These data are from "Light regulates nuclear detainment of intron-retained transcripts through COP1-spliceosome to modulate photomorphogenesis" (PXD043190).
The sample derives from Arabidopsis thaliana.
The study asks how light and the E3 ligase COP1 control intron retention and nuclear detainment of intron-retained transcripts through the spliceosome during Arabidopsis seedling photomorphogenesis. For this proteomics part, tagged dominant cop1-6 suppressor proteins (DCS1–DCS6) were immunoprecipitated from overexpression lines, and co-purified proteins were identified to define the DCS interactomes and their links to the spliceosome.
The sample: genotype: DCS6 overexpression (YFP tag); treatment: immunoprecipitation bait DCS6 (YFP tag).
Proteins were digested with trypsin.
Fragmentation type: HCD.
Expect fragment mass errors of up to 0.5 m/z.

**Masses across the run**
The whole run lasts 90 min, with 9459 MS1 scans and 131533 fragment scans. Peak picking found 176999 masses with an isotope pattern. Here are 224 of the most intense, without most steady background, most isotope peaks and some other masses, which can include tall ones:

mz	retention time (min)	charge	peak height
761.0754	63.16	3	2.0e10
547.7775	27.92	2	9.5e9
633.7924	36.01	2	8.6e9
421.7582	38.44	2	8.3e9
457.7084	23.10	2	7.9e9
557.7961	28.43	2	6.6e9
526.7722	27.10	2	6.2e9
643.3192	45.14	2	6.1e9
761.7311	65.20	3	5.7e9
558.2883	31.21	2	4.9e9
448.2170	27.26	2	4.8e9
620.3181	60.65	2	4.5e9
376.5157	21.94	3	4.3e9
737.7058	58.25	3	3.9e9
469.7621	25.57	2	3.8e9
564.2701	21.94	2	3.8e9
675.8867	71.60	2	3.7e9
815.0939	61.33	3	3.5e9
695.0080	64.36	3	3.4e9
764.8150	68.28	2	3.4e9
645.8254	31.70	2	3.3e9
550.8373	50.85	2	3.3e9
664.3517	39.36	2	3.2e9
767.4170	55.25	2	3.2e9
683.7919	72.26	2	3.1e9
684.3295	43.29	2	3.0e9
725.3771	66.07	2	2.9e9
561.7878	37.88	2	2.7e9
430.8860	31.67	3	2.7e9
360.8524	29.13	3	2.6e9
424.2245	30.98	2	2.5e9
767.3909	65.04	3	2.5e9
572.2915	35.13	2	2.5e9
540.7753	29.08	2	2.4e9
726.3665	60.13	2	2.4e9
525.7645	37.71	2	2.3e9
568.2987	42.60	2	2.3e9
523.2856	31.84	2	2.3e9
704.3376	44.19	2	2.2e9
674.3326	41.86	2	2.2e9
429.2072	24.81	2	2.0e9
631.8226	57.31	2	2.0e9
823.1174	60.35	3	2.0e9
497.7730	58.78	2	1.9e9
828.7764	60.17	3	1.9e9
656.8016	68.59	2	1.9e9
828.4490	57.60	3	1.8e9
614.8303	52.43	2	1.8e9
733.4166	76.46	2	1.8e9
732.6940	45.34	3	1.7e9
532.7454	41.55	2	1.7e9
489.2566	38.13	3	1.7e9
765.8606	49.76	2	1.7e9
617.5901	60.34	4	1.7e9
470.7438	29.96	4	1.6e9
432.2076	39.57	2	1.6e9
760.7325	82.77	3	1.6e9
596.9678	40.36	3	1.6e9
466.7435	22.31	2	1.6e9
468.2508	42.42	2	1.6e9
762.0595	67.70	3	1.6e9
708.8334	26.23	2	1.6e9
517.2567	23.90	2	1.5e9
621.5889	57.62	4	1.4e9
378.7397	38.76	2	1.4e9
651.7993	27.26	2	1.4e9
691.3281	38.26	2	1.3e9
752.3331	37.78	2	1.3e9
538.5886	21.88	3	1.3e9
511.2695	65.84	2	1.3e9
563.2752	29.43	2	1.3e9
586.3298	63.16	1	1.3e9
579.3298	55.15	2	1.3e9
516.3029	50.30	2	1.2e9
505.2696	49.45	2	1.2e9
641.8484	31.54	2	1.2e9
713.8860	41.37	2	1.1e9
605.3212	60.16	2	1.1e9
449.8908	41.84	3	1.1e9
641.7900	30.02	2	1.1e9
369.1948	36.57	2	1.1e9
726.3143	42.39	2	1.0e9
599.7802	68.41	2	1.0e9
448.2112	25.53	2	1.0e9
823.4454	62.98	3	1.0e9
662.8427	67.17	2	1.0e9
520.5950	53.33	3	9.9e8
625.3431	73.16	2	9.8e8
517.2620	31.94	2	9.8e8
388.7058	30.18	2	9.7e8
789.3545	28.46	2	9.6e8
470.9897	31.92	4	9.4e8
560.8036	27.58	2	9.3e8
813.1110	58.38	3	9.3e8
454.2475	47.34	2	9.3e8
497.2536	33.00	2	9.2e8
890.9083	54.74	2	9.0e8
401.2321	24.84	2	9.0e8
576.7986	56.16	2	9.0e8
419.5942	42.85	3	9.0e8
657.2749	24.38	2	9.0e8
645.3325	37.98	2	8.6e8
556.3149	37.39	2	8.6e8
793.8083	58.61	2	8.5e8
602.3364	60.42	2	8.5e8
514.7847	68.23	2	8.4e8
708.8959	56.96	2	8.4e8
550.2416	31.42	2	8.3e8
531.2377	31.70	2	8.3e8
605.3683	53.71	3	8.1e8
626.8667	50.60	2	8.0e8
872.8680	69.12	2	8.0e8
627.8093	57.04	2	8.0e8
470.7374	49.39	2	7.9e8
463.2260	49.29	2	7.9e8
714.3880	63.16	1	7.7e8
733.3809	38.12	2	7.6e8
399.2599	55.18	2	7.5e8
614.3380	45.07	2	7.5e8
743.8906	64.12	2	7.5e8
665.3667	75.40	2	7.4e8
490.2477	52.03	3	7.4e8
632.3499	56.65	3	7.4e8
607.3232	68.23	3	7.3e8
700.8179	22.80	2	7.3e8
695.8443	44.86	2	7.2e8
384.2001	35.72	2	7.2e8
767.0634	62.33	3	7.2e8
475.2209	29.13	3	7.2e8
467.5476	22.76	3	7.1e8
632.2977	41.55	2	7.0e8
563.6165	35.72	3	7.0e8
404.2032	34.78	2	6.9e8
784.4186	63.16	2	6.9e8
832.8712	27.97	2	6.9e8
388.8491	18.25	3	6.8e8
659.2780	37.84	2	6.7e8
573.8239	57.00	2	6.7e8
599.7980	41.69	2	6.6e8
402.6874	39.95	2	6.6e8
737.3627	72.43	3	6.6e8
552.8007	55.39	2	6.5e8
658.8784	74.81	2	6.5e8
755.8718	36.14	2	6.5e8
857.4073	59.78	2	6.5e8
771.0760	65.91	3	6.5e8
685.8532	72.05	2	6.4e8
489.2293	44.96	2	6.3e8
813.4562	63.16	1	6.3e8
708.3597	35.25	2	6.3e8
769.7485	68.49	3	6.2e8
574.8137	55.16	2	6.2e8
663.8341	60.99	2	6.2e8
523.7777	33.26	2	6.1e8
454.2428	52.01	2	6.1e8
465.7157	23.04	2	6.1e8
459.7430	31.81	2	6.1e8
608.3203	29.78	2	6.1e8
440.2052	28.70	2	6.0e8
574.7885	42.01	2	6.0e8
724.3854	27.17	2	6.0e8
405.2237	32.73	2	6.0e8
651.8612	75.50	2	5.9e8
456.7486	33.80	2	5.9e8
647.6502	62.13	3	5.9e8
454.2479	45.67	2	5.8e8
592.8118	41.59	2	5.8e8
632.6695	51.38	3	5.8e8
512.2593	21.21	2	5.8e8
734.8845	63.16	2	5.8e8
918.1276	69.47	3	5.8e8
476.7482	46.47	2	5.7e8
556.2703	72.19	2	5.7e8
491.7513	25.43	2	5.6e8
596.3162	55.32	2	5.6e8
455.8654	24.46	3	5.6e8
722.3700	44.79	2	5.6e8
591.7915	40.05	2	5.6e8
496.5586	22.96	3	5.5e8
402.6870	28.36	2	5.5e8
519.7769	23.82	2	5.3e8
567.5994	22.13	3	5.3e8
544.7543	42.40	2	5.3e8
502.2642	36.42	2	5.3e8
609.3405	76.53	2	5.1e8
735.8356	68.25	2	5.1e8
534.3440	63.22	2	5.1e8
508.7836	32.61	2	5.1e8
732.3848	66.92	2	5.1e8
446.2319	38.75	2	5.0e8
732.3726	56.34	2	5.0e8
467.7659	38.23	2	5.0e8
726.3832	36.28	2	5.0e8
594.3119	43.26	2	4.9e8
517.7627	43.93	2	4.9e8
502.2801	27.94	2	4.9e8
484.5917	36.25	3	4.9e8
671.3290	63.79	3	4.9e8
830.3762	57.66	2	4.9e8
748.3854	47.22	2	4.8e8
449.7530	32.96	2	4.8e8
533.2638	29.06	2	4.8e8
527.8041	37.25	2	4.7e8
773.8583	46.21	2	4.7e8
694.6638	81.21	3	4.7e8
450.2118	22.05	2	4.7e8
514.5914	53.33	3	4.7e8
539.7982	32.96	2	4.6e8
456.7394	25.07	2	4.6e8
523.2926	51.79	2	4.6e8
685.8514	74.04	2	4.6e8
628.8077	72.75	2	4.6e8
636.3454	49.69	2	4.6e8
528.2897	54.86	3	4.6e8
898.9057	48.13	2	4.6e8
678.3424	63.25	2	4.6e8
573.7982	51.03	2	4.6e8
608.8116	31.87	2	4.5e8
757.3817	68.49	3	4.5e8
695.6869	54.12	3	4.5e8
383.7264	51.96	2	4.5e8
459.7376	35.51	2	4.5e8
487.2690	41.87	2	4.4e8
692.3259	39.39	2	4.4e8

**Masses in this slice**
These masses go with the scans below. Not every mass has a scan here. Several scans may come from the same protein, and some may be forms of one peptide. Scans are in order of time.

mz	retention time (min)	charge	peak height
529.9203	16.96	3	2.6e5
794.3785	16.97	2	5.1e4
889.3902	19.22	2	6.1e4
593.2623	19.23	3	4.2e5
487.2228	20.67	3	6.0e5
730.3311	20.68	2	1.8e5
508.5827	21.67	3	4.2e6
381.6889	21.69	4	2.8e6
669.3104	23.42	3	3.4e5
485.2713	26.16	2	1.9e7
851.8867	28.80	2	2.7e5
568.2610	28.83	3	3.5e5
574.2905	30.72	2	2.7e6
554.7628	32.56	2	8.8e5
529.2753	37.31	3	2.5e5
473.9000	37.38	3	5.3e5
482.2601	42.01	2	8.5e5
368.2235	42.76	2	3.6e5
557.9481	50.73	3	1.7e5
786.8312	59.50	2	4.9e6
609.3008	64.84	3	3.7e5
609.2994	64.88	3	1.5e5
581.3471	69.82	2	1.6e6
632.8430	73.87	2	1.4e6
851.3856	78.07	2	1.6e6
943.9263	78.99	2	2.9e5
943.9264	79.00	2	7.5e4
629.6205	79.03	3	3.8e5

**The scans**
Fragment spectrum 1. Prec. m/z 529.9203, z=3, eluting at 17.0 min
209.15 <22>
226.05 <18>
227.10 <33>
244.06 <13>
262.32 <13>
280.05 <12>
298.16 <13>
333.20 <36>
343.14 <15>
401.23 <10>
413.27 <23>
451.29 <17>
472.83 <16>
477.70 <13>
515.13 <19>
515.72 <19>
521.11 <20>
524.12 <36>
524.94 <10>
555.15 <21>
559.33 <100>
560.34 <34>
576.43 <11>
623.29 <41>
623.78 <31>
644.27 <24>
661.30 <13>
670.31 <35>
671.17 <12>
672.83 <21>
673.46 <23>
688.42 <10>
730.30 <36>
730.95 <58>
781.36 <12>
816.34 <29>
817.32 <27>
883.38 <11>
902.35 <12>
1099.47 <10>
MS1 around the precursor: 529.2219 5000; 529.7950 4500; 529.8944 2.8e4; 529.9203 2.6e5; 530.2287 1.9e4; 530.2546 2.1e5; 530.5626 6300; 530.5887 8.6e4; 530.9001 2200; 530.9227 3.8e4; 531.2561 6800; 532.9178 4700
Assignments:
226.05 b2-H2O
227.10 b2-NH3
244.06 b2
280.05 y5^2
333.20 y3
343.14 b3
451.29 b8^2
472.83 y8^2
515.72 b9^2
524.12 prec-H2O^3
559.33 y5
560.34 y5 isotope
623.29 y11^2
644.27 b6
670.31 y6-NH3
671.17 y6-NH3 isotope
672.83 y12^2
730.30 y13^2
816.34 y7
883.38 b8-H2O
Peptide candidates:
#1 KDVGEDKEQPEADK: firm

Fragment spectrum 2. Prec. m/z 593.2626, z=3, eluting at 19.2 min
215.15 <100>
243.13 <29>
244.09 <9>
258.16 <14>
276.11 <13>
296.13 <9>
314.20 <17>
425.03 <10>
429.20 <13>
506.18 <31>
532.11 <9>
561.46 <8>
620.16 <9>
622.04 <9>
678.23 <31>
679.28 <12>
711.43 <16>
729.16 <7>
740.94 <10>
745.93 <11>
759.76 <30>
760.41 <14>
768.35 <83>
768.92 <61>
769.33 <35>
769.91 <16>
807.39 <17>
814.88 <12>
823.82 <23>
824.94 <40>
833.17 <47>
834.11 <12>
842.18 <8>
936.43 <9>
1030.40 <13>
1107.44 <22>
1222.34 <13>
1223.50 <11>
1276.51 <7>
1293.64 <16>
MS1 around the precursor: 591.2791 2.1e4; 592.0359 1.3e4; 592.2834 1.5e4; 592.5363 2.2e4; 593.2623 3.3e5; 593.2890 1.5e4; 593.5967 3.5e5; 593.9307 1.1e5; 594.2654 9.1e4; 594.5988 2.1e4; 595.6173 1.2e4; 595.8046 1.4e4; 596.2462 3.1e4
Assignments:
215.15 a2
243.13 b2
258.16 y2-H2O
276.11 y2
506.18 y4
678.23 y6
679.28 y6 isotope
711.43 y13^2
759.76 y15-NH3^2 or y15-H2O^2
768.35 y15^2
807.39 y7
823.82 y16-H2O^2
833.17 y16^2
842.18 b9
936.43 y8
1107.44 y10
1222.34 y11
1223.50 y11 isotope
1276.51 y12-NH3
Peptide candidates:
#1 LEGGKAN[+0.9840]GNEEGDTEEK: good
#2 LEGGKANGN[+0.9840]EEGDTEEK: speculative

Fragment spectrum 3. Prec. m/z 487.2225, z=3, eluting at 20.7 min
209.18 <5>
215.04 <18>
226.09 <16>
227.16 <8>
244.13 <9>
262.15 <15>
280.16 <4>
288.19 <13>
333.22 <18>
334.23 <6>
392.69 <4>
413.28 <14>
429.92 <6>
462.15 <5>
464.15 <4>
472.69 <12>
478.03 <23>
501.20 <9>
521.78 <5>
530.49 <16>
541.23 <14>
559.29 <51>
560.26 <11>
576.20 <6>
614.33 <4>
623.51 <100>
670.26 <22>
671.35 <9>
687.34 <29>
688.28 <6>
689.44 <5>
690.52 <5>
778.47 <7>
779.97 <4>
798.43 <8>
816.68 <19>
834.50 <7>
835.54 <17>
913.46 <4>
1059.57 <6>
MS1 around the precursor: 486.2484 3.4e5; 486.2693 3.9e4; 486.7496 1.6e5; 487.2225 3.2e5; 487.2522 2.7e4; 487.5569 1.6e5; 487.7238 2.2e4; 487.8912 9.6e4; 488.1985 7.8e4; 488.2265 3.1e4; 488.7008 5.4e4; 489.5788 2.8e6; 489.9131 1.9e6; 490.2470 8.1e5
Compared with scan 1, this peptide measures about 128.09 Da lighter. The peaks in common include that scan's y3, y5, y5^2, y8^2 and y11^2. Moved by the same mass: scan 1's b3 to 215.04 (b2 here).
Assignments:
215.04 b2
244.13 a3 or y2-H2O
262.15 y2
280.16 y5^2
333.22 y3
462.15 y4
472.69 y8^2
530.49 y9^2
541.23 y5-H2O
559.29 y5
560.26 y5 isotope
614.33 y11-H2O^2
623.51 y11^2
687.34 y6
688.28 y6 isotope
798.43 y7-H2O
1059.57 y9
Peptide candidates:
#1 DVGEDKEQPEADK: firm

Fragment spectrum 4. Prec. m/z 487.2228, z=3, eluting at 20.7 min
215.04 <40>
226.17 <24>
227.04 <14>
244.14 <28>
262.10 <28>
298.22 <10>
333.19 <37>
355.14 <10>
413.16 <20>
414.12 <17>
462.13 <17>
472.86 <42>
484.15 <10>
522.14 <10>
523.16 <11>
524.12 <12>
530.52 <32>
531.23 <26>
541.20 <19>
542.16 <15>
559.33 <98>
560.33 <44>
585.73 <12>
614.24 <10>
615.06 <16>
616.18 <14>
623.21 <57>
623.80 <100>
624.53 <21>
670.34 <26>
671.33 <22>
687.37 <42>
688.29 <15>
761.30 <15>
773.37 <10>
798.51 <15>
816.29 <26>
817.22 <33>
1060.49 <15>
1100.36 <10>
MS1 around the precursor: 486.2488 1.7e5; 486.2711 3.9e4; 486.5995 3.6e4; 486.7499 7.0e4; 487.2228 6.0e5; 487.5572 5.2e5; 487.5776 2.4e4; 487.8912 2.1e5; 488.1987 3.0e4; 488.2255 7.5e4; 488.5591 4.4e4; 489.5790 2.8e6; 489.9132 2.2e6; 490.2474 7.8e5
The same precursor as scan 3 and at about the same time. Shared peaks include that scan's y2, y3, y4, y5, y6, y8^2, y9^2 and y11^2.
Assignments:
215.04 b2
244.14 a3 or y2-H2O
262.10 y2
333.19 y3
462.13 y4
472.86 y8^2
530.52 y9^2
541.20 y5-H2O
559.33 y5
560.33 y5 isotope
585.73 y10-H2O^2
614.24 y11-H2O^2
623.21 y11^2
687.37 y6
688.29 y6 isotope
773.37 b7
816.29 y7
Peptide candidates:
#1 DVGEDKEQPEADK: firm

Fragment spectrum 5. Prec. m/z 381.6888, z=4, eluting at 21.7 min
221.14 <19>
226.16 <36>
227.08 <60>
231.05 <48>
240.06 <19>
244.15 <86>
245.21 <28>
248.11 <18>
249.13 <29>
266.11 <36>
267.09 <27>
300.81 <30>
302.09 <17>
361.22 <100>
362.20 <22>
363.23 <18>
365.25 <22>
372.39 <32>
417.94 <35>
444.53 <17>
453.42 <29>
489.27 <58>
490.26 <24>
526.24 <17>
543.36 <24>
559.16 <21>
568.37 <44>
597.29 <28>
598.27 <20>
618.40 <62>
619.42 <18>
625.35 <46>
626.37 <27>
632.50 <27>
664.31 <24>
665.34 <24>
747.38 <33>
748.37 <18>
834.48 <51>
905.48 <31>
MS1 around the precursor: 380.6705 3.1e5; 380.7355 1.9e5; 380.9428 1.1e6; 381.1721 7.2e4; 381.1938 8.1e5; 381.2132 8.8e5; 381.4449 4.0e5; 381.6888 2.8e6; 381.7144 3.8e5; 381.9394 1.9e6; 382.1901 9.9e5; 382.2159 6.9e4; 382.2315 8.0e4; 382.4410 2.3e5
Assignments:
361.22 y3
362.20 y3 isotope
365.25 y6-H2O^2
417.94 y7^2
453.42 y8^2
489.27 y4
490.26 y4 isotope
568.37 y10^2
618.40 y5
632.50 y11^2
747.38 y6
748.37 y6 isotope
834.48 y7
905.48 y8
Peptide candidates:
#1 IFKDDASEEKGER: firm

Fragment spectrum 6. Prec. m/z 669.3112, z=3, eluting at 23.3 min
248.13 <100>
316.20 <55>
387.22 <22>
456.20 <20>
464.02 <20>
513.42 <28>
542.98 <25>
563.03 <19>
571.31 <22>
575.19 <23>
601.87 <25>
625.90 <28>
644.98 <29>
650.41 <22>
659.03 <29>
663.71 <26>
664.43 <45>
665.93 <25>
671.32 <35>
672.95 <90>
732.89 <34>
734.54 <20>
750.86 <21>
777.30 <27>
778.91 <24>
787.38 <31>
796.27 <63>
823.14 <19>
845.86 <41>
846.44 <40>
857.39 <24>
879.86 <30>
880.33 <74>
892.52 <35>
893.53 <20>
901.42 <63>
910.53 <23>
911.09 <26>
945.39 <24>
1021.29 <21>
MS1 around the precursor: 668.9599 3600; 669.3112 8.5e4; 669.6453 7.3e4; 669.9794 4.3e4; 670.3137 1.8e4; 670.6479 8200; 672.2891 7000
Assignments:
248.13 y2
316.20 b3
387.22 a4
563.03 y5
575.19 y10^2
650.41 y17^3
659.03 y12-H2O^2
672.95 b12^2
777.30 y7
796.27 y14^2
845.86 y15^2
857.39 b8
880.33 b16^2
892.52 y8
893.53 y8 isotope
910.53 y16^2
1021.29 y9
Peptide candidates:
#1 GEEVKEANKEDDVEADTK: firm

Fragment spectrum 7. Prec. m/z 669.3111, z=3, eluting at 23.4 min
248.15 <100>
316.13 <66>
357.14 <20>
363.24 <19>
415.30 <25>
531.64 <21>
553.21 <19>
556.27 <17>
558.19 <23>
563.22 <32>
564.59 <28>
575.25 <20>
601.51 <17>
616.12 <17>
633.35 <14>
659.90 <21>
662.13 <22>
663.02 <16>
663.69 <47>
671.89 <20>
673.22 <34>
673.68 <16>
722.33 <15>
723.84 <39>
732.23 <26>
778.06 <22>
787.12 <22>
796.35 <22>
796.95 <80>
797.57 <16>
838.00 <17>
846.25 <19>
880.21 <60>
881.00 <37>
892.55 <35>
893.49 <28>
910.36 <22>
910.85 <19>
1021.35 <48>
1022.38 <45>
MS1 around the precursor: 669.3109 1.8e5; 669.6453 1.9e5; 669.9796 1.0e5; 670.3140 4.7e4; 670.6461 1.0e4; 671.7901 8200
Same precursor as scan 6 and at about the same time. The peaks in common include scan 6's y2, y5, y8, y9, y10^2, y14^2, y15^2 and y16^2.
Assignments:
248.15 y2
316.13 b3
363.24 y3
415.30 b4
531.64 y14^3
558.19 b10^2
563.22 y5
564.59 y15^3
575.25 y10^2
662.13 y6
673.22 b12^2
722.33 b13^2
732.23 y13^2
778.06 b14-H2O^2
787.12 b14^2
796.35 y14^2
846.25 y15^2
880.21 b16^2
892.55 y8
910.36 y16^2
1021.35 y9
Peptide candidates:
#1 GEEVKEANKEDDVEADTK: firm

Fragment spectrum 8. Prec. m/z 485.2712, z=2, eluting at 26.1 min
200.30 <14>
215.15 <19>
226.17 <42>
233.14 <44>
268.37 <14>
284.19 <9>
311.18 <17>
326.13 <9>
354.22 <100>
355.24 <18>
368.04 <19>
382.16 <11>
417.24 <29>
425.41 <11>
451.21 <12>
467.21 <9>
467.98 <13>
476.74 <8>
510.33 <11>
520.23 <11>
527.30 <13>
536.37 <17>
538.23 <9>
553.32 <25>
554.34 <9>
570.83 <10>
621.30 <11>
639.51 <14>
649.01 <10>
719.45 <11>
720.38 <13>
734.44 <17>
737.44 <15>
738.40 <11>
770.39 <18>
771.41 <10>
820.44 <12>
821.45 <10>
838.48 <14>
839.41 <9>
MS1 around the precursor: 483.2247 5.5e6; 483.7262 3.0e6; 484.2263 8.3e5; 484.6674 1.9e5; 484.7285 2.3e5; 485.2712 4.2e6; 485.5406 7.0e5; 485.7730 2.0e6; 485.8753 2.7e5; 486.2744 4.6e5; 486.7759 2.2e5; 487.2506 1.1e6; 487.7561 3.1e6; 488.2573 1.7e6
Assignments:
200.30 b2
215.15 y2-H2O
233.14 y2
417.24 y4
425.41 b4
527.30 y5-H2O
536.37 b5-NH3
553.32 b5
554.34 b5 isotope
719.45 b7-H2O
720.38 b7-NH3
737.44 b7
770.39 y7
771.41 y7 isotope
820.44 b8-H2O
838.48 b8
839.41 b8 isotope
Peptide candidates:
#1 AKPQQPSTL: firm

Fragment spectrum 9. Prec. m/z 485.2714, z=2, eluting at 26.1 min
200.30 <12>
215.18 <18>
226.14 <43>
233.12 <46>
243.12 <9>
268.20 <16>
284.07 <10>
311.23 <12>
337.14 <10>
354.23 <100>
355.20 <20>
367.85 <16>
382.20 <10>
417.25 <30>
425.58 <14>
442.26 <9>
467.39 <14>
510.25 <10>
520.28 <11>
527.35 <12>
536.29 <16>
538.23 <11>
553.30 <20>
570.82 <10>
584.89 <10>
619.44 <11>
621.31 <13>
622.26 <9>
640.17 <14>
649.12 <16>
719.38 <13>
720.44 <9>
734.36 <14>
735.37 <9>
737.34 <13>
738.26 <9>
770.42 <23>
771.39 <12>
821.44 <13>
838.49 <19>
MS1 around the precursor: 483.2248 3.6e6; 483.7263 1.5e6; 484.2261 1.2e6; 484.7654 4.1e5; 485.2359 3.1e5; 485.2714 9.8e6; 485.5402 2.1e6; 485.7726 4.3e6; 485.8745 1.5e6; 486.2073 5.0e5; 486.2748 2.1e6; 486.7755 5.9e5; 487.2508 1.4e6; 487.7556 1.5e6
The same precursor as scan 8 and at about the same time. Recurring here: that scan's b2, b5, b7, b8, y2, y4 and y7.
Assignments:
200.30 b2
215.18 y2-H2O
233.12 y2
417.25 y4
536.29 b5-NH3
553.30 b5
719.38 b7-H2O
737.34 b7
770.42 y7
771.39 y7 isotope
821.44 b8-NH3
838.49 b8
Peptide candidates:
#1 AKPQQPSTL: firm

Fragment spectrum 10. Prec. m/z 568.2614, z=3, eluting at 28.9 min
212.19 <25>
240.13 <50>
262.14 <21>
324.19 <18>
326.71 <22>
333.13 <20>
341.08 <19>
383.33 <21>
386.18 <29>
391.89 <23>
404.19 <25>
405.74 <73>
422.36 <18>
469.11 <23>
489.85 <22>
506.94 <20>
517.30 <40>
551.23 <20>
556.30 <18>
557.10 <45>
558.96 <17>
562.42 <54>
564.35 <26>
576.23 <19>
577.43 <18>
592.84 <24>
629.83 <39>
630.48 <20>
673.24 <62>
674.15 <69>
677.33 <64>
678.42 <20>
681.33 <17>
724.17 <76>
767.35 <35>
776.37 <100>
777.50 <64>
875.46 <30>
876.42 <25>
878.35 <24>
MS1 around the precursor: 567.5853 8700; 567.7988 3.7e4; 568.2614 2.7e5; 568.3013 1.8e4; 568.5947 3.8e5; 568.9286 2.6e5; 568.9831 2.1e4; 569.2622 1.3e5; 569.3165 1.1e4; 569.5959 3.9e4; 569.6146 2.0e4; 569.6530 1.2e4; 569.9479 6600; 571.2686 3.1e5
Assignments:
240.13 b2-NH3
262.14 y2
333.13 y3
341.08 b3-NH3
405.74 b7-H2O^2
506.94 y9^2
562.42 prec-H2O^3
564.35 y10^2 or b10^2
576.23 y5 or b5
629.83 y11^2
673.24 y12^2 or b6-H2O
677.33 y6
678.42 y6 isotope
724.17 y13^2
776.37 y7
777.50 y7 isotope
875.46 y8
Peptide candidates:
#1 QQTSMDHVVTNEADK: firm

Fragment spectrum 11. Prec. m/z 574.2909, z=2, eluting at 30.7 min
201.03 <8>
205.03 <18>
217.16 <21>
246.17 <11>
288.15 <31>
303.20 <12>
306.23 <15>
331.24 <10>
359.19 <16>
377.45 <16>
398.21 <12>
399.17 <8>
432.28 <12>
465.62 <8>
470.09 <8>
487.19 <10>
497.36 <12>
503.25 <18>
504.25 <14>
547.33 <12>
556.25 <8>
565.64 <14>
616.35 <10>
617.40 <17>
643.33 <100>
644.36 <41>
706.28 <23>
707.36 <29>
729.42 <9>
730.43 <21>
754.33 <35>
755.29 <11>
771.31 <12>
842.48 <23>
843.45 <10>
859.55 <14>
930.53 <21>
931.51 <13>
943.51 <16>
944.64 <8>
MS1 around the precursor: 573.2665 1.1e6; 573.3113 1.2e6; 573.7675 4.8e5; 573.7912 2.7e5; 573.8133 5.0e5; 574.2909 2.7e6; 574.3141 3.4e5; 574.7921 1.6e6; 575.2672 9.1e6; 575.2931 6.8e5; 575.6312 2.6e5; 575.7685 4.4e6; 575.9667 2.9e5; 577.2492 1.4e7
Assignments:
205.03 b2
246.17 y2
288.15 b3-H2O
306.23 b3
359.19 b4-H2O
432.28 y4
487.19 b5-H2O
643.33 y6
644.36 y6 isotope
771.31 y7
842.48 y8
843.45 y8 isotope
943.51 y9
944.64 y9 isotope
Peptide candidates:
#1 GFTAQPNGEVK: firm

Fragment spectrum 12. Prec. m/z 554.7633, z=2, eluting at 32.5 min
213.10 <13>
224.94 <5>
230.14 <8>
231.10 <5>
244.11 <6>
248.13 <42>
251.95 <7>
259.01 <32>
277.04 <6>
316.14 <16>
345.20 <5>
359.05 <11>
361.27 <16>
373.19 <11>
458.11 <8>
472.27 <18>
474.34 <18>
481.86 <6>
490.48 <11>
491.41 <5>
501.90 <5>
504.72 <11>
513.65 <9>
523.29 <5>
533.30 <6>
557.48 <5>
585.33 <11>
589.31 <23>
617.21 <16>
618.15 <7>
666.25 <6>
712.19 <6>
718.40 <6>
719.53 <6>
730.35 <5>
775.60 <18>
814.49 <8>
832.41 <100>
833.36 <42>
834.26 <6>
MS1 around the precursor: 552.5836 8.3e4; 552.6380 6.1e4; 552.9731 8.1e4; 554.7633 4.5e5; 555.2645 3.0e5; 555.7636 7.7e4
Assignments:
230.14 y2-H2O
248.13 y2
259.01 b2-H2O
277.04 b2
316.14 b3-H2O
361.27 y3
373.19 b4-H2O
474.34 y4
490.48 y9^2
589.31 y5
617.21 b6-H2O
618.15 b6-H2O isotope
718.40 y6
730.35 b7-H2O
775.60 y7
814.49 y8-H2O
832.41 y8
833.36 y8 isotope
Peptide candidates:
#1 EM[+15.9949]GGEDLITK: firm

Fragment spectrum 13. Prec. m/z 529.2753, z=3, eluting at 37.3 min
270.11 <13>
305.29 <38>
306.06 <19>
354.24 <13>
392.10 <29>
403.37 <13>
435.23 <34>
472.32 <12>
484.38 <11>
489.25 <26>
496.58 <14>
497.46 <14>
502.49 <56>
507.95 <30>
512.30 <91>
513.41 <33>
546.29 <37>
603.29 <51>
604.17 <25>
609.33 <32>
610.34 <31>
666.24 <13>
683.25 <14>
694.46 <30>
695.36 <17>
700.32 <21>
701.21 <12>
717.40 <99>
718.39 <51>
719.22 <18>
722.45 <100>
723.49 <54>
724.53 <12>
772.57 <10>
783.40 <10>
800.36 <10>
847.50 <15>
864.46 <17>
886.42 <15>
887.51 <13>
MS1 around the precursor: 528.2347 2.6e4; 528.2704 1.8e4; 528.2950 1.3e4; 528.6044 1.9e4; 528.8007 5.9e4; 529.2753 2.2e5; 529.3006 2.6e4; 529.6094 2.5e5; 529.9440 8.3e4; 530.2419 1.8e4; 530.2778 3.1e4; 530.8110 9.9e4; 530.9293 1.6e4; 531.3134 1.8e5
Assignments:
270.11 b2
305.29 b5^2
435.23 b7^2
489.25 y4
512.30 b4
513.41 b4 isotope
546.29 y5
603.29 y6
604.17 y6 isotope
609.33 b5
700.32 y7-NH3
701.21 y7-NH3 isotope
717.40 y7
718.39 y7 isotope
722.45 b6
723.49 b6 isotope
864.46 y8
Peptide candidates:
#1 IRLEPLM[+15.9949]NGGGQER: firm

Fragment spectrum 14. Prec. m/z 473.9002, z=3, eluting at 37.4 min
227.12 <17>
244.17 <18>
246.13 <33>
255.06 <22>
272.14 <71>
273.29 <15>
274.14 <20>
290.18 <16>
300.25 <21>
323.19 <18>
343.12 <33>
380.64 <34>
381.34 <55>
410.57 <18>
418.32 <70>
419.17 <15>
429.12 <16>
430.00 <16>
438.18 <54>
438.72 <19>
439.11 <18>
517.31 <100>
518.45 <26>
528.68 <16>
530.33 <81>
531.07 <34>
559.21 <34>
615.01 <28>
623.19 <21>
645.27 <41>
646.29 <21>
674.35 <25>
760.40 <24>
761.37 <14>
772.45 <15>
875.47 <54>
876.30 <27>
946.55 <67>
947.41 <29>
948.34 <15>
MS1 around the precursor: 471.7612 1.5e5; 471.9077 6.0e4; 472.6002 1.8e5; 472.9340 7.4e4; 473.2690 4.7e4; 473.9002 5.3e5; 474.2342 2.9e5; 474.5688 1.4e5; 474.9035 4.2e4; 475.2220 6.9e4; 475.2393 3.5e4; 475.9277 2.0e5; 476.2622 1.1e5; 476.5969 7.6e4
Assignments:
290.18 y2
323.19 y5^2
380.64 y6^2
418.32 y3
419.17 y3 isotope
438.18 y7^2
517.31 y4
518.45 y4 isotope
530.33 y9^2
623.19 b11^2 or y10^2
645.27 y5
646.29 y5 isotope
760.40 y6
761.37 y6 isotope
875.47 y7
876.30 y7 isotope
946.55 y8
947.41 y8 isotope
Peptide candidates:
#1 SSWLADDKVQDR: firm

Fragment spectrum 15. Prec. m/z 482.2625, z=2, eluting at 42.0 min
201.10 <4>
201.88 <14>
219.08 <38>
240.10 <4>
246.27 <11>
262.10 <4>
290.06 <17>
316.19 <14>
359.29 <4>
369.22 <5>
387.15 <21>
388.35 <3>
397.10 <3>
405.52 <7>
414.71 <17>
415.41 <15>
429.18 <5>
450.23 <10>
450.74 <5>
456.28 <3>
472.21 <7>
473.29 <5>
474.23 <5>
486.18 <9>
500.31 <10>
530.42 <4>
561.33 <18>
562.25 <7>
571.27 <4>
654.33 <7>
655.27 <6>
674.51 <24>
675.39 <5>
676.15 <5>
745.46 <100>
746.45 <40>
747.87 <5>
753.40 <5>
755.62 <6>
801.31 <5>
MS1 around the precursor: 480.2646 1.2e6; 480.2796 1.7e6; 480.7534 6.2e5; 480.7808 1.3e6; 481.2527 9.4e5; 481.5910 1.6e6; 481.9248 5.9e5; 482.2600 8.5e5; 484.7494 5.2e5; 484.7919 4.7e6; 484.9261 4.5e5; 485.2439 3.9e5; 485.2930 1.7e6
Assignments:
201.10 b2-H2O
219.08 b2
246.27 y2
262.10 a3
290.06 b3
359.29 y3
456.28 y4-H2O
472.21 b5-H2O
561.33 y5
562.25 y5 isotope
674.51 y6
675.39 y6 isotope
745.46 y7
746.45 y7 isotope
Peptide candidates:
#1 AM[+15.9949]AISDLVK: firm

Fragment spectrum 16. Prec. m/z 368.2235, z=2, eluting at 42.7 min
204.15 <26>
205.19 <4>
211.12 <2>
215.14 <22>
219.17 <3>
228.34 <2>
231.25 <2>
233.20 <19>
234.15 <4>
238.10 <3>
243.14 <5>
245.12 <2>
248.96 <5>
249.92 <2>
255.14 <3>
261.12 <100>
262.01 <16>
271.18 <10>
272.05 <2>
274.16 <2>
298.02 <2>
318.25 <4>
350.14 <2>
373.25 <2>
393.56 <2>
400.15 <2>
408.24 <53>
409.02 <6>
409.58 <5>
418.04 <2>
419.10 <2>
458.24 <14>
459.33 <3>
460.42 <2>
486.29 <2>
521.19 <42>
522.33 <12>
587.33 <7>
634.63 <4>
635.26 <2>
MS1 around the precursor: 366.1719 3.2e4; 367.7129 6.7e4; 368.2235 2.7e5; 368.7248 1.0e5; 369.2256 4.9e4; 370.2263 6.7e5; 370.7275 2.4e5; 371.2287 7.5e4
Assignments:
204.15 y2
215.14 b2
243.14 y3-H2O
261.12 y3
408.24 y4
458.24 b4-NH3
459.33 b4-NH3 isotope
521.19 y5
522.33 y5 isotope
Peptide candidates:
#1 TILFGGK: firm

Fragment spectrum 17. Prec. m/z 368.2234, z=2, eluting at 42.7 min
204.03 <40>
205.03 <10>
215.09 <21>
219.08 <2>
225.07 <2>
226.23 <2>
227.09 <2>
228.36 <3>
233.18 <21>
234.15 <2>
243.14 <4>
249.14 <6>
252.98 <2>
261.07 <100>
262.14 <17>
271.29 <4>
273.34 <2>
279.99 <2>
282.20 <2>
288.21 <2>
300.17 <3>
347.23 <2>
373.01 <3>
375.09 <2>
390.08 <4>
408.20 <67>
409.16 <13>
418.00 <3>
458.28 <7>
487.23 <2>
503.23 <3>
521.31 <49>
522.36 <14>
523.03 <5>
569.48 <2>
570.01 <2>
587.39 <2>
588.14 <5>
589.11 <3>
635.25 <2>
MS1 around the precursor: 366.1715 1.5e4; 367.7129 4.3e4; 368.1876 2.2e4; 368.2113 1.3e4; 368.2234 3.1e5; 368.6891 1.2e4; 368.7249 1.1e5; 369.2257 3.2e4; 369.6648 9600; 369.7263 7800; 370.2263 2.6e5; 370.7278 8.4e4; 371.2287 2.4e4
The same precursor as scan 16 and at about the same time. Recurring here: that scan's b2, y2, y3, y4 and y5.
Assignments:
204.03 y2
215.09 b2
243.14 y3-H2O
261.07 y3
300.17 a3
408.20 y4
409.16 y4 isotope
503.23 y5-H2O
521.31 y5
522.36 y5 isotope
Peptide candidates:
#1 TILFGGK: firm

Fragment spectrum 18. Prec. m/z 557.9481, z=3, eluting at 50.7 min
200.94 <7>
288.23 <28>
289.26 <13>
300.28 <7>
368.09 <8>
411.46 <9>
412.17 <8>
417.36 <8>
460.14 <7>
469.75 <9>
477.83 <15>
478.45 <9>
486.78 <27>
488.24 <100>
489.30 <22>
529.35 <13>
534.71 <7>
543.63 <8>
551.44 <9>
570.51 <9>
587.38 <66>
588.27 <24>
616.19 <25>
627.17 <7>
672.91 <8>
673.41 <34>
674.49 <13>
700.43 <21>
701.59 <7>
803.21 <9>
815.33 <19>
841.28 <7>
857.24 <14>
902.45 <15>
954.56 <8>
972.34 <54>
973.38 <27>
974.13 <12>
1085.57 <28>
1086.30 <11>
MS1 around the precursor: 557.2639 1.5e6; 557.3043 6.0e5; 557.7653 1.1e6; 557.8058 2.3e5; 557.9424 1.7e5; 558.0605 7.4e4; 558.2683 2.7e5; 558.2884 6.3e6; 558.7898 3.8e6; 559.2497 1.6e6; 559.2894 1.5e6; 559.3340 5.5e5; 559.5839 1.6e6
Assignments:
288.23 y2
417.36 y3
460.14 a4
477.83 b9-H2O^2
486.78 b9^2
488.24 y4 or b4
543.63 b10^2
587.38 y5
588.27 y5 isotope
616.19 b5
673.41 b6
674.49 b6 isotope
700.43 y6
701.59 y6 isotope
815.33 y7
857.24 b8
902.45 y8
972.34 b9
973.38 b9 isotope
1085.57 b10
Peptide candidates:
#1 SDREQGPSDLVAELR: firm

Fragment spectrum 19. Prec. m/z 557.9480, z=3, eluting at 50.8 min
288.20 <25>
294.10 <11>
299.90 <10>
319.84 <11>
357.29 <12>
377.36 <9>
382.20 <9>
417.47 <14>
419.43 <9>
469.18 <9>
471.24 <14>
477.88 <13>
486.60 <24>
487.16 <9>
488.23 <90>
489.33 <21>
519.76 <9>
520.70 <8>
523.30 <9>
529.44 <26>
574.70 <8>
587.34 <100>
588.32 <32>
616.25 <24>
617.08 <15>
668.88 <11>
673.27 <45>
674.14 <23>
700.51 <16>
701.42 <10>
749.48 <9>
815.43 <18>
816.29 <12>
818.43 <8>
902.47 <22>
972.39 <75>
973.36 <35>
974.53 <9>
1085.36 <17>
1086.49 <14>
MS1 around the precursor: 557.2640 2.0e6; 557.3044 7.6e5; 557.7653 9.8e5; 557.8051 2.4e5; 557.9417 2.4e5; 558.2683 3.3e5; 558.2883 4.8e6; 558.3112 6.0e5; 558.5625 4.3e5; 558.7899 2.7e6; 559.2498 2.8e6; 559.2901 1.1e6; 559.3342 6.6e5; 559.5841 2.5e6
Same precursor as scan 18 and at about the same time. The peaks in common include that scan's b9, b9^2, b10, y2, y5, y6, y7 and y8.
Assignments:
288.20 y2
471.24 y4-NH3 or b4-NH3
477.88 b9-H2O^2
486.60 b9^2
488.23 y4 or b4
519.76 y10-H2O^2
587.34 y5
588.32 y5 isotope
616.25 b5
673.27 b6
674.14 b6 isotope
700.51 y6
701.42 y6 isotope
749.48 b14^2
815.43 y7
902.47 y8
972.39 b9
973.36 b9 isotope
1085.36 b10
1086.49 b10 isotope
Peptide candidates:
#1 SDREQGPSDLVAELR: firm

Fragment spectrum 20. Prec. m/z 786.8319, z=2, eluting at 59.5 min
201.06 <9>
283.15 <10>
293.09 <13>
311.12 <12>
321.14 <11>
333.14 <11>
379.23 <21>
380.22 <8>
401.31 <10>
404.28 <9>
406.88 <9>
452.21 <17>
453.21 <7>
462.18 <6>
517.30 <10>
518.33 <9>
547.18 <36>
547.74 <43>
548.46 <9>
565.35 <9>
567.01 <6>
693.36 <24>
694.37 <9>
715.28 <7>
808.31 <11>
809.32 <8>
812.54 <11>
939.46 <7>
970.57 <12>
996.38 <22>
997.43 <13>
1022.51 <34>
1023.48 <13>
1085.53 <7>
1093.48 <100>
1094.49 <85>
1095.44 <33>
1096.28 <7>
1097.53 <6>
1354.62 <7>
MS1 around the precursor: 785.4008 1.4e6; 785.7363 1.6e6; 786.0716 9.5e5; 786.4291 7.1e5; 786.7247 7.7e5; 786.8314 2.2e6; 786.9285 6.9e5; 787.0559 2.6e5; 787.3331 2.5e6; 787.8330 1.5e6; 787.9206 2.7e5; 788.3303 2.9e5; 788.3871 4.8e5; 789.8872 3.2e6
Assignments:
201.06 b2-H2O
333.14 b4
379.23 y3
380.22 y3 isotope
452.21 a5
462.18 b5-H2O
547.18 y10^2
565.35 y5
693.36 y6
694.37 y6 isotope
808.31 y7
809.32 y7 isotope
939.46 y8
996.38 y9
997.43 y9 isotope
1093.48 y10
1094.49 y10 isotope
1354.62 y13
Peptide candidates:
#1 SMGGFPGMDQADFGR: firm

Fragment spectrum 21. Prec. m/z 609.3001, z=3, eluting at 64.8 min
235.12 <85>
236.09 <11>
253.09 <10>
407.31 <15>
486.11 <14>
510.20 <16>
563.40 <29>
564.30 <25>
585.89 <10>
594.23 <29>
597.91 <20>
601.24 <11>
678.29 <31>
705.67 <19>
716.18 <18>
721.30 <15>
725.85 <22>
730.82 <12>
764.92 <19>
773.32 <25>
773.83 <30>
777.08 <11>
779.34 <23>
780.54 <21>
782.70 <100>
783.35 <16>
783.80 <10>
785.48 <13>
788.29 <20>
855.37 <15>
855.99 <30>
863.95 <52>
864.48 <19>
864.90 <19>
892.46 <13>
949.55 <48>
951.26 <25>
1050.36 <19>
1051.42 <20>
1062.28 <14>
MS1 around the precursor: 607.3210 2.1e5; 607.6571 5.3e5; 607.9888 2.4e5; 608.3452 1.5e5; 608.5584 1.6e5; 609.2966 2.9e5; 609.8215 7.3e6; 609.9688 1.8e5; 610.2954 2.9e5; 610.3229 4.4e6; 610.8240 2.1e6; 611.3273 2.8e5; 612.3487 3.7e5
Assignments:
235.12 a2
563.40 y4
594.23 y10^2
678.29 y5
705.67 b12^2
725.85 y12^2
779.34 y6
782.70 y13^2
863.95 y14^2
892.46 y7
949.55 y8
1050.36 y9
Peptide candidates:
#1 VYNFDHTGLTDFLQR: firm

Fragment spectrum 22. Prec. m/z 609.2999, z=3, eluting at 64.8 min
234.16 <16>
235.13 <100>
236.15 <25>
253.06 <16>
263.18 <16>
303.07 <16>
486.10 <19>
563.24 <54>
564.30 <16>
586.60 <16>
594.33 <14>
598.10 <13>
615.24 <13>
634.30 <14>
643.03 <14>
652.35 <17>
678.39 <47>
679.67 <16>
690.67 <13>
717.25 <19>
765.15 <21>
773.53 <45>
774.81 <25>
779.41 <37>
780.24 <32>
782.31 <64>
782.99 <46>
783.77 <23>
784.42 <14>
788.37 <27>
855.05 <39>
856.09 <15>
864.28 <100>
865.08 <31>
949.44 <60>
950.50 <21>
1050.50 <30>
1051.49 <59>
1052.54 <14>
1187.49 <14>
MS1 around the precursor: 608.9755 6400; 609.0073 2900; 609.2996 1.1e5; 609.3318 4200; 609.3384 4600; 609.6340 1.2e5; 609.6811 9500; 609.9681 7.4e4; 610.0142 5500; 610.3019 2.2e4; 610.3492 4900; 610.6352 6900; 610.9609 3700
Same precursor as scan 21 and at about the same time. Shared peaks include that scan's y4, y5, y6, y8, y9, y10^2, y13^2 and y14^2.
Assignments:
235.13 a2
263.18 b2
303.07 y2
563.24 y4
564.30 y4 isotope
594.33 y10^2
643.03 y11-H2O^2
678.39 y5
779.41 y6
782.31 y13^2
864.28 y14^2
949.44 y8
950.50 y8 isotope
1050.50 y9
1187.49 y10
Peptide candidates:
#1 VYNFDHTGLTDFLQR: firm

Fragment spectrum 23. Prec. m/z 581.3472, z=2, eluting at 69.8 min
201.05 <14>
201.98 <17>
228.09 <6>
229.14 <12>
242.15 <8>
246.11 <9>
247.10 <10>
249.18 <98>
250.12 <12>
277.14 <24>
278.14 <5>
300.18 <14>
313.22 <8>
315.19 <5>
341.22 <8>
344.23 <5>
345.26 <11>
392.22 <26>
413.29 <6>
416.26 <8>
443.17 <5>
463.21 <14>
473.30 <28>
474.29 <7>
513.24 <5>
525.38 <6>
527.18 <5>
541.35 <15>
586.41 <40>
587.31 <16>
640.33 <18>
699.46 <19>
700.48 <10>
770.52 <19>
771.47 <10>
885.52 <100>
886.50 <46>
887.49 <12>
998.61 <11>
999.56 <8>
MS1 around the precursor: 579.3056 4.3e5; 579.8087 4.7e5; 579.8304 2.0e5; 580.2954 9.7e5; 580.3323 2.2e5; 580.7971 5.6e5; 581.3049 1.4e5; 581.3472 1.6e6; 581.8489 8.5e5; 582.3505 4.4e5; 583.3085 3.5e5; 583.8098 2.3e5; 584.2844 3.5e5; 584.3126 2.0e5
Assignments:
228.09 y2-H2O
229.14 y2-NH3
246.11 y2
249.18 a2
277.14 b2
345.26 y3
392.22 b3
416.26 y4
443.17 y9^2
463.21 b4
473.30 y5
474.29 y5 isotope
586.41 y6
587.31 y6 isotope
699.46 y7
700.48 y7 isotope
770.52 y8
771.47 y8 isotope
885.52 y9
886.50 y9 isotope
998.61 y10
999.56 y10 isotope
Peptide candidates:
#1 YLDAILGAVVK: firm

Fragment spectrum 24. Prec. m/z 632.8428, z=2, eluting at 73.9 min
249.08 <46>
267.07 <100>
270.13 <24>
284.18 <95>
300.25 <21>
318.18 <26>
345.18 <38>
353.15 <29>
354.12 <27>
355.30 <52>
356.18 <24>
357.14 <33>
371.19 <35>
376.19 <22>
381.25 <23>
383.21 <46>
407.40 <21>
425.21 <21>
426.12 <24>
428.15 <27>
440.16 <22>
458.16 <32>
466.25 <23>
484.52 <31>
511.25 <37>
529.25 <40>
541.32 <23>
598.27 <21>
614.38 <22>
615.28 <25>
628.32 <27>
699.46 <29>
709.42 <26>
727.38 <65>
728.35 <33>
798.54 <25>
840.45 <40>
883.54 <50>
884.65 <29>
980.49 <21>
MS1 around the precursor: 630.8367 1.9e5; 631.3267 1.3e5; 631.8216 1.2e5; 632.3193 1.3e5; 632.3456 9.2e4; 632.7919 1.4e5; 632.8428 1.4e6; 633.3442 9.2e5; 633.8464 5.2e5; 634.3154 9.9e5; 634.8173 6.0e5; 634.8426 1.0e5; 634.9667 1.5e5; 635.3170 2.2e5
Assignments:
267.07 y2
284.18 b3
354.12 y3
383.21 b4
425.21 y4
466.25 b5-H2O
541.32 b6
598.27 b7
709.42 b8-H2O
727.38 b8
728.35 b8 isotope
840.45 b9
980.49 b11-H2O
Peptide candidates:
#1 LGLVTGGEIASTF: firm

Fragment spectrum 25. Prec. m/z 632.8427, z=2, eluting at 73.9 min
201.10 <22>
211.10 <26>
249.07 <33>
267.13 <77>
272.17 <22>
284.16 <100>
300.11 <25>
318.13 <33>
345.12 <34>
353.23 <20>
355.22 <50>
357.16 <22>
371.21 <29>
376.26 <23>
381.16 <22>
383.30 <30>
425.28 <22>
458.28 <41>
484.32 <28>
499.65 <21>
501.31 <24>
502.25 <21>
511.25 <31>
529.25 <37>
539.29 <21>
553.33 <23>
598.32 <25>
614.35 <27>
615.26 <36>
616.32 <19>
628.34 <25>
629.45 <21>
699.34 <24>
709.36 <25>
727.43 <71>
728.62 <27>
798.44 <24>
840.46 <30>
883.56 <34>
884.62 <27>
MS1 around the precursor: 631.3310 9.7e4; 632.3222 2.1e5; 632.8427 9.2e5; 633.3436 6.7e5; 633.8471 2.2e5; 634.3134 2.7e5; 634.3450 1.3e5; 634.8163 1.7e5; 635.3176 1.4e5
Same precursor as scan 24 and at about the same time. The peaks in common include that scan's b3, b4, b7, b8, b9, y2 and y4.
Assignments:
267.13 y2
284.16 b3
383.30 b4
425.28 y4
484.32 b5
598.32 b7
709.36 b8-H2O
727.43 b8
728.62 b8 isotope
840.46 b9
Peptide candidates:
#1 LGLVTGGEIASTF: firm

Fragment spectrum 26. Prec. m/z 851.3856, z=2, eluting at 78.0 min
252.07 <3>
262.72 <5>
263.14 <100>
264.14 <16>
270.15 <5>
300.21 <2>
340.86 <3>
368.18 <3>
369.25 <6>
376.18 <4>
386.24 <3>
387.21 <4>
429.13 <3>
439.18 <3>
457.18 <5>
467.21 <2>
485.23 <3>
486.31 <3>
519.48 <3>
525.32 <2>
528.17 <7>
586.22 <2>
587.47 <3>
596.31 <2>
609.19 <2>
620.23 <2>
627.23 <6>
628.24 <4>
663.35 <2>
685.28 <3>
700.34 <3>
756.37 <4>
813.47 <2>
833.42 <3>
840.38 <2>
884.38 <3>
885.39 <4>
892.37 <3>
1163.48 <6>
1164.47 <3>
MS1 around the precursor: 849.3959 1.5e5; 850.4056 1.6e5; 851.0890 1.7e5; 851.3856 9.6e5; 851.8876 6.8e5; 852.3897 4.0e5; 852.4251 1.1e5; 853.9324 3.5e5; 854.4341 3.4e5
Assignments:
263.14 y2
368.18 b5-H2O
376.18 y3
386.24 b5
429.13 a6
439.18 b6-H2O
457.18 b6
528.17 b7
609.19 b8-H2O
627.23 b8
756.37 b9
885.39 b10
1163.48 b12
1164.47 b12 isotope
Peptide candidates:
#1 AAEGGAAVEEYDYLPF: firm

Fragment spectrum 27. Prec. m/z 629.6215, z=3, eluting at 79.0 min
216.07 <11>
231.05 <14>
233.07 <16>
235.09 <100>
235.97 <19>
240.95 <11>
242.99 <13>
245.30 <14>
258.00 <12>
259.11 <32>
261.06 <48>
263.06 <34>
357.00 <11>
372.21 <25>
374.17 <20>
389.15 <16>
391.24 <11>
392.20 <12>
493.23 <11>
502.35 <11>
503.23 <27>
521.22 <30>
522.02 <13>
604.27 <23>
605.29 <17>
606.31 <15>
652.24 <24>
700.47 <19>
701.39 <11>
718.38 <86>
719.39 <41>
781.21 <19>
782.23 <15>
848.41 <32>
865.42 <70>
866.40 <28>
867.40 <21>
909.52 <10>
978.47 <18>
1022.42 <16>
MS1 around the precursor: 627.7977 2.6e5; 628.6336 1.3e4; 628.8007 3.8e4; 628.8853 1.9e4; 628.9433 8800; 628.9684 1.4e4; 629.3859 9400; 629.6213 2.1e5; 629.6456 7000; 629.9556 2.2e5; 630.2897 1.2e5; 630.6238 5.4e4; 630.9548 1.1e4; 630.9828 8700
Assignments:
235.09 a2
261.06 y2
263.06 b2
374.17 y3
391.24 b6^2
392.20 b3
503.23 y4
521.22 b4
522.02 b4 isotope
604.27 y5
652.24 b5
718.38 y6
719.39 y6 isotope
781.21 b6
848.41 y7-NH3
865.42 y7
866.40 y7 isotope
978.47 y8
1022.42 b8
Peptide candidates:
#1 DFEEMEQLFNTEINK: firm

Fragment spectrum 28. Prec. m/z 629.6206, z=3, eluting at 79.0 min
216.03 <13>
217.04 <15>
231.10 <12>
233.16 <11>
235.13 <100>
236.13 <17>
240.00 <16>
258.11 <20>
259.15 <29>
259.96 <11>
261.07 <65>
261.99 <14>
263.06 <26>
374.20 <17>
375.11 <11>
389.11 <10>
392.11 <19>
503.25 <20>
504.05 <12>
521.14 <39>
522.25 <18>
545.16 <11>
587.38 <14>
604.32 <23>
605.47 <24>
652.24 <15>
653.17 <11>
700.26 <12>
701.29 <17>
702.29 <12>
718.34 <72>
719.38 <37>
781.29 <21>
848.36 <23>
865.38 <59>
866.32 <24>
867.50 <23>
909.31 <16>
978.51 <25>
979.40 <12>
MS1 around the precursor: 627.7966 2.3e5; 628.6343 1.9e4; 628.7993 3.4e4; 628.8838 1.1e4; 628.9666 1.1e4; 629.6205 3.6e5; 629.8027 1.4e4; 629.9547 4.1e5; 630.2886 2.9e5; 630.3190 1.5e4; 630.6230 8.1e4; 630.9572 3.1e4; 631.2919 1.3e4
The same precursor as scan 27 and at about the same time. The peaks in common include that scan's b6, y2, y3, y4, y5, y6, y7 and y8.
Assignments:
235.13 a2
261.07 y2
263.06 b2
374.20 y3
392.11 b3
503.25 y4
521.14 b4
522.25 b4 isotope
604.32 y5
652.24 b5
701.29 y6-NH3
718.34 y6
719.38 y6 isotope
781.29 b6
848.36 y7-NH3
865.38 y7
866.32 y7 isotope
909.31 b7
978.51 y8
979.40 y8 isotope
Peptide candidates:
#1 DFEEMEQLFNTEINK: firm

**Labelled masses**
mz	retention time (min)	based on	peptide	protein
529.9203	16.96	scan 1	KDVGEDKEQPEADK	DEK4
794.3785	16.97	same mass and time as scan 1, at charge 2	KDVGEDKEQPEADK	DEK4
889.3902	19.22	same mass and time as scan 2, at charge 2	LEGGKAN[+0.9840]GNEEGDTEEK (site uncertain)	DEK4
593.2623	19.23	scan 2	LEGGKAN[+0.9840]GNEEGDTEEK (site uncertain)	DEK4
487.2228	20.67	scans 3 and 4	DVGEDKEQPEADK	DEK4
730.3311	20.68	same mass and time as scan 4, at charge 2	DVGEDKEQPEADK	DEK4
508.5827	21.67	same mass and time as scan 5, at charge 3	IFKDDASEEKGER	CCT2
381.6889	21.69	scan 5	IFKDDASEEKGER	CCT2
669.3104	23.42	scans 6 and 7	GEEVKEANKEDDVEADTK	DEK4
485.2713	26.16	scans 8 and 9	AKPQQPSTL	Uncharacterized protein (A0A654EVN8)
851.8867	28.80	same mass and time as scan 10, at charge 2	QQTSMDHVVTNEADK	ARID6
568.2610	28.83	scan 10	QQTSMDHVVTNEADK	ARID6
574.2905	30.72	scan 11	GFTAQPNGEVK	MDAR1
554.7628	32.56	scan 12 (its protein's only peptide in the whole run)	EM[+15.9949]GGEDLITK	MES10 (rests on one peptide)
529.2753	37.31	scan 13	IRLEPLM[+15.9949]NGGGQER	NIFS1
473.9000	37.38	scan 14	SSWLADDKVQDR	RNR1
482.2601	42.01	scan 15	AM[+15.9949]AISDLVK	CCT2
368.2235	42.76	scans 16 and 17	TILFGGK	DEK4
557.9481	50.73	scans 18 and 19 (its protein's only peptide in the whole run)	SDREQGPSDLVAELR	MED33A (rests on one peptide)
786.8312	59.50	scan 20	SMGGFPGMDQADFGR	Uncharacterized protein (A0A654EVN8)
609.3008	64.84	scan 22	VYNFDHTGLTDFLQR	RNR1
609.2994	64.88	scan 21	VYNFDHTGLTDFLQR	RNR1
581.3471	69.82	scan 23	YLDAILGAVVK	Uncharacterized protein (A0A654EVN8)
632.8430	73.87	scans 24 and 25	LGLVTGGEIASTF	CCT2
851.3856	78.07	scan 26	AAEGGAAVEEYDYLPF	MDAR1
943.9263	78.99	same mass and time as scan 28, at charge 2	DFEEMEQLFNTEINK	CRD1
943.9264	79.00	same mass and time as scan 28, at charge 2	DFEEMEQLFNTEINK	CRD1
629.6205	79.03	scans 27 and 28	DFEEMEQLFNTEINK	CRD1

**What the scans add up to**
- Scans 1, 2, 3, 4, 6, 7, 16 and 17: 5 peptides of DEK domain-containing chromatin-associated protein 4 (DEK4, F4K4Y5). These scans cover residues 83-96, 151-167, 212-229 and 388-394 of its 778 residues.
- Scans 5, 15, 24 and 25: 3 peptides of T-complex protein 1 subunit beta (CCT2, Q940P8). These scans cover residues 6-18, 27-35 and 318-330 of its 527 residues.
- Scans 8, 9, 20 and 23: 3 peptides of Uncharacterized protein (At1g80030, A0A654EVN8). These scans cover residues 169-183, 353-363 and 442-450 of its 500 residues.
- Scans 11 and 26: 2 peptides of Monodehydroascorbate reductase 1, peroxisomal (MDAR1, Q9LFA3). These scans cover residues 230-240 and 331-346 of its 434 residues.
- Scans 14, 21 and 22: 2 peptides of Ribonuclease II, chloroplastic/mitochondrial (RNR1, Q6NQJ6). These scans cover residues 172-186 and 301-312 of its 803 residues.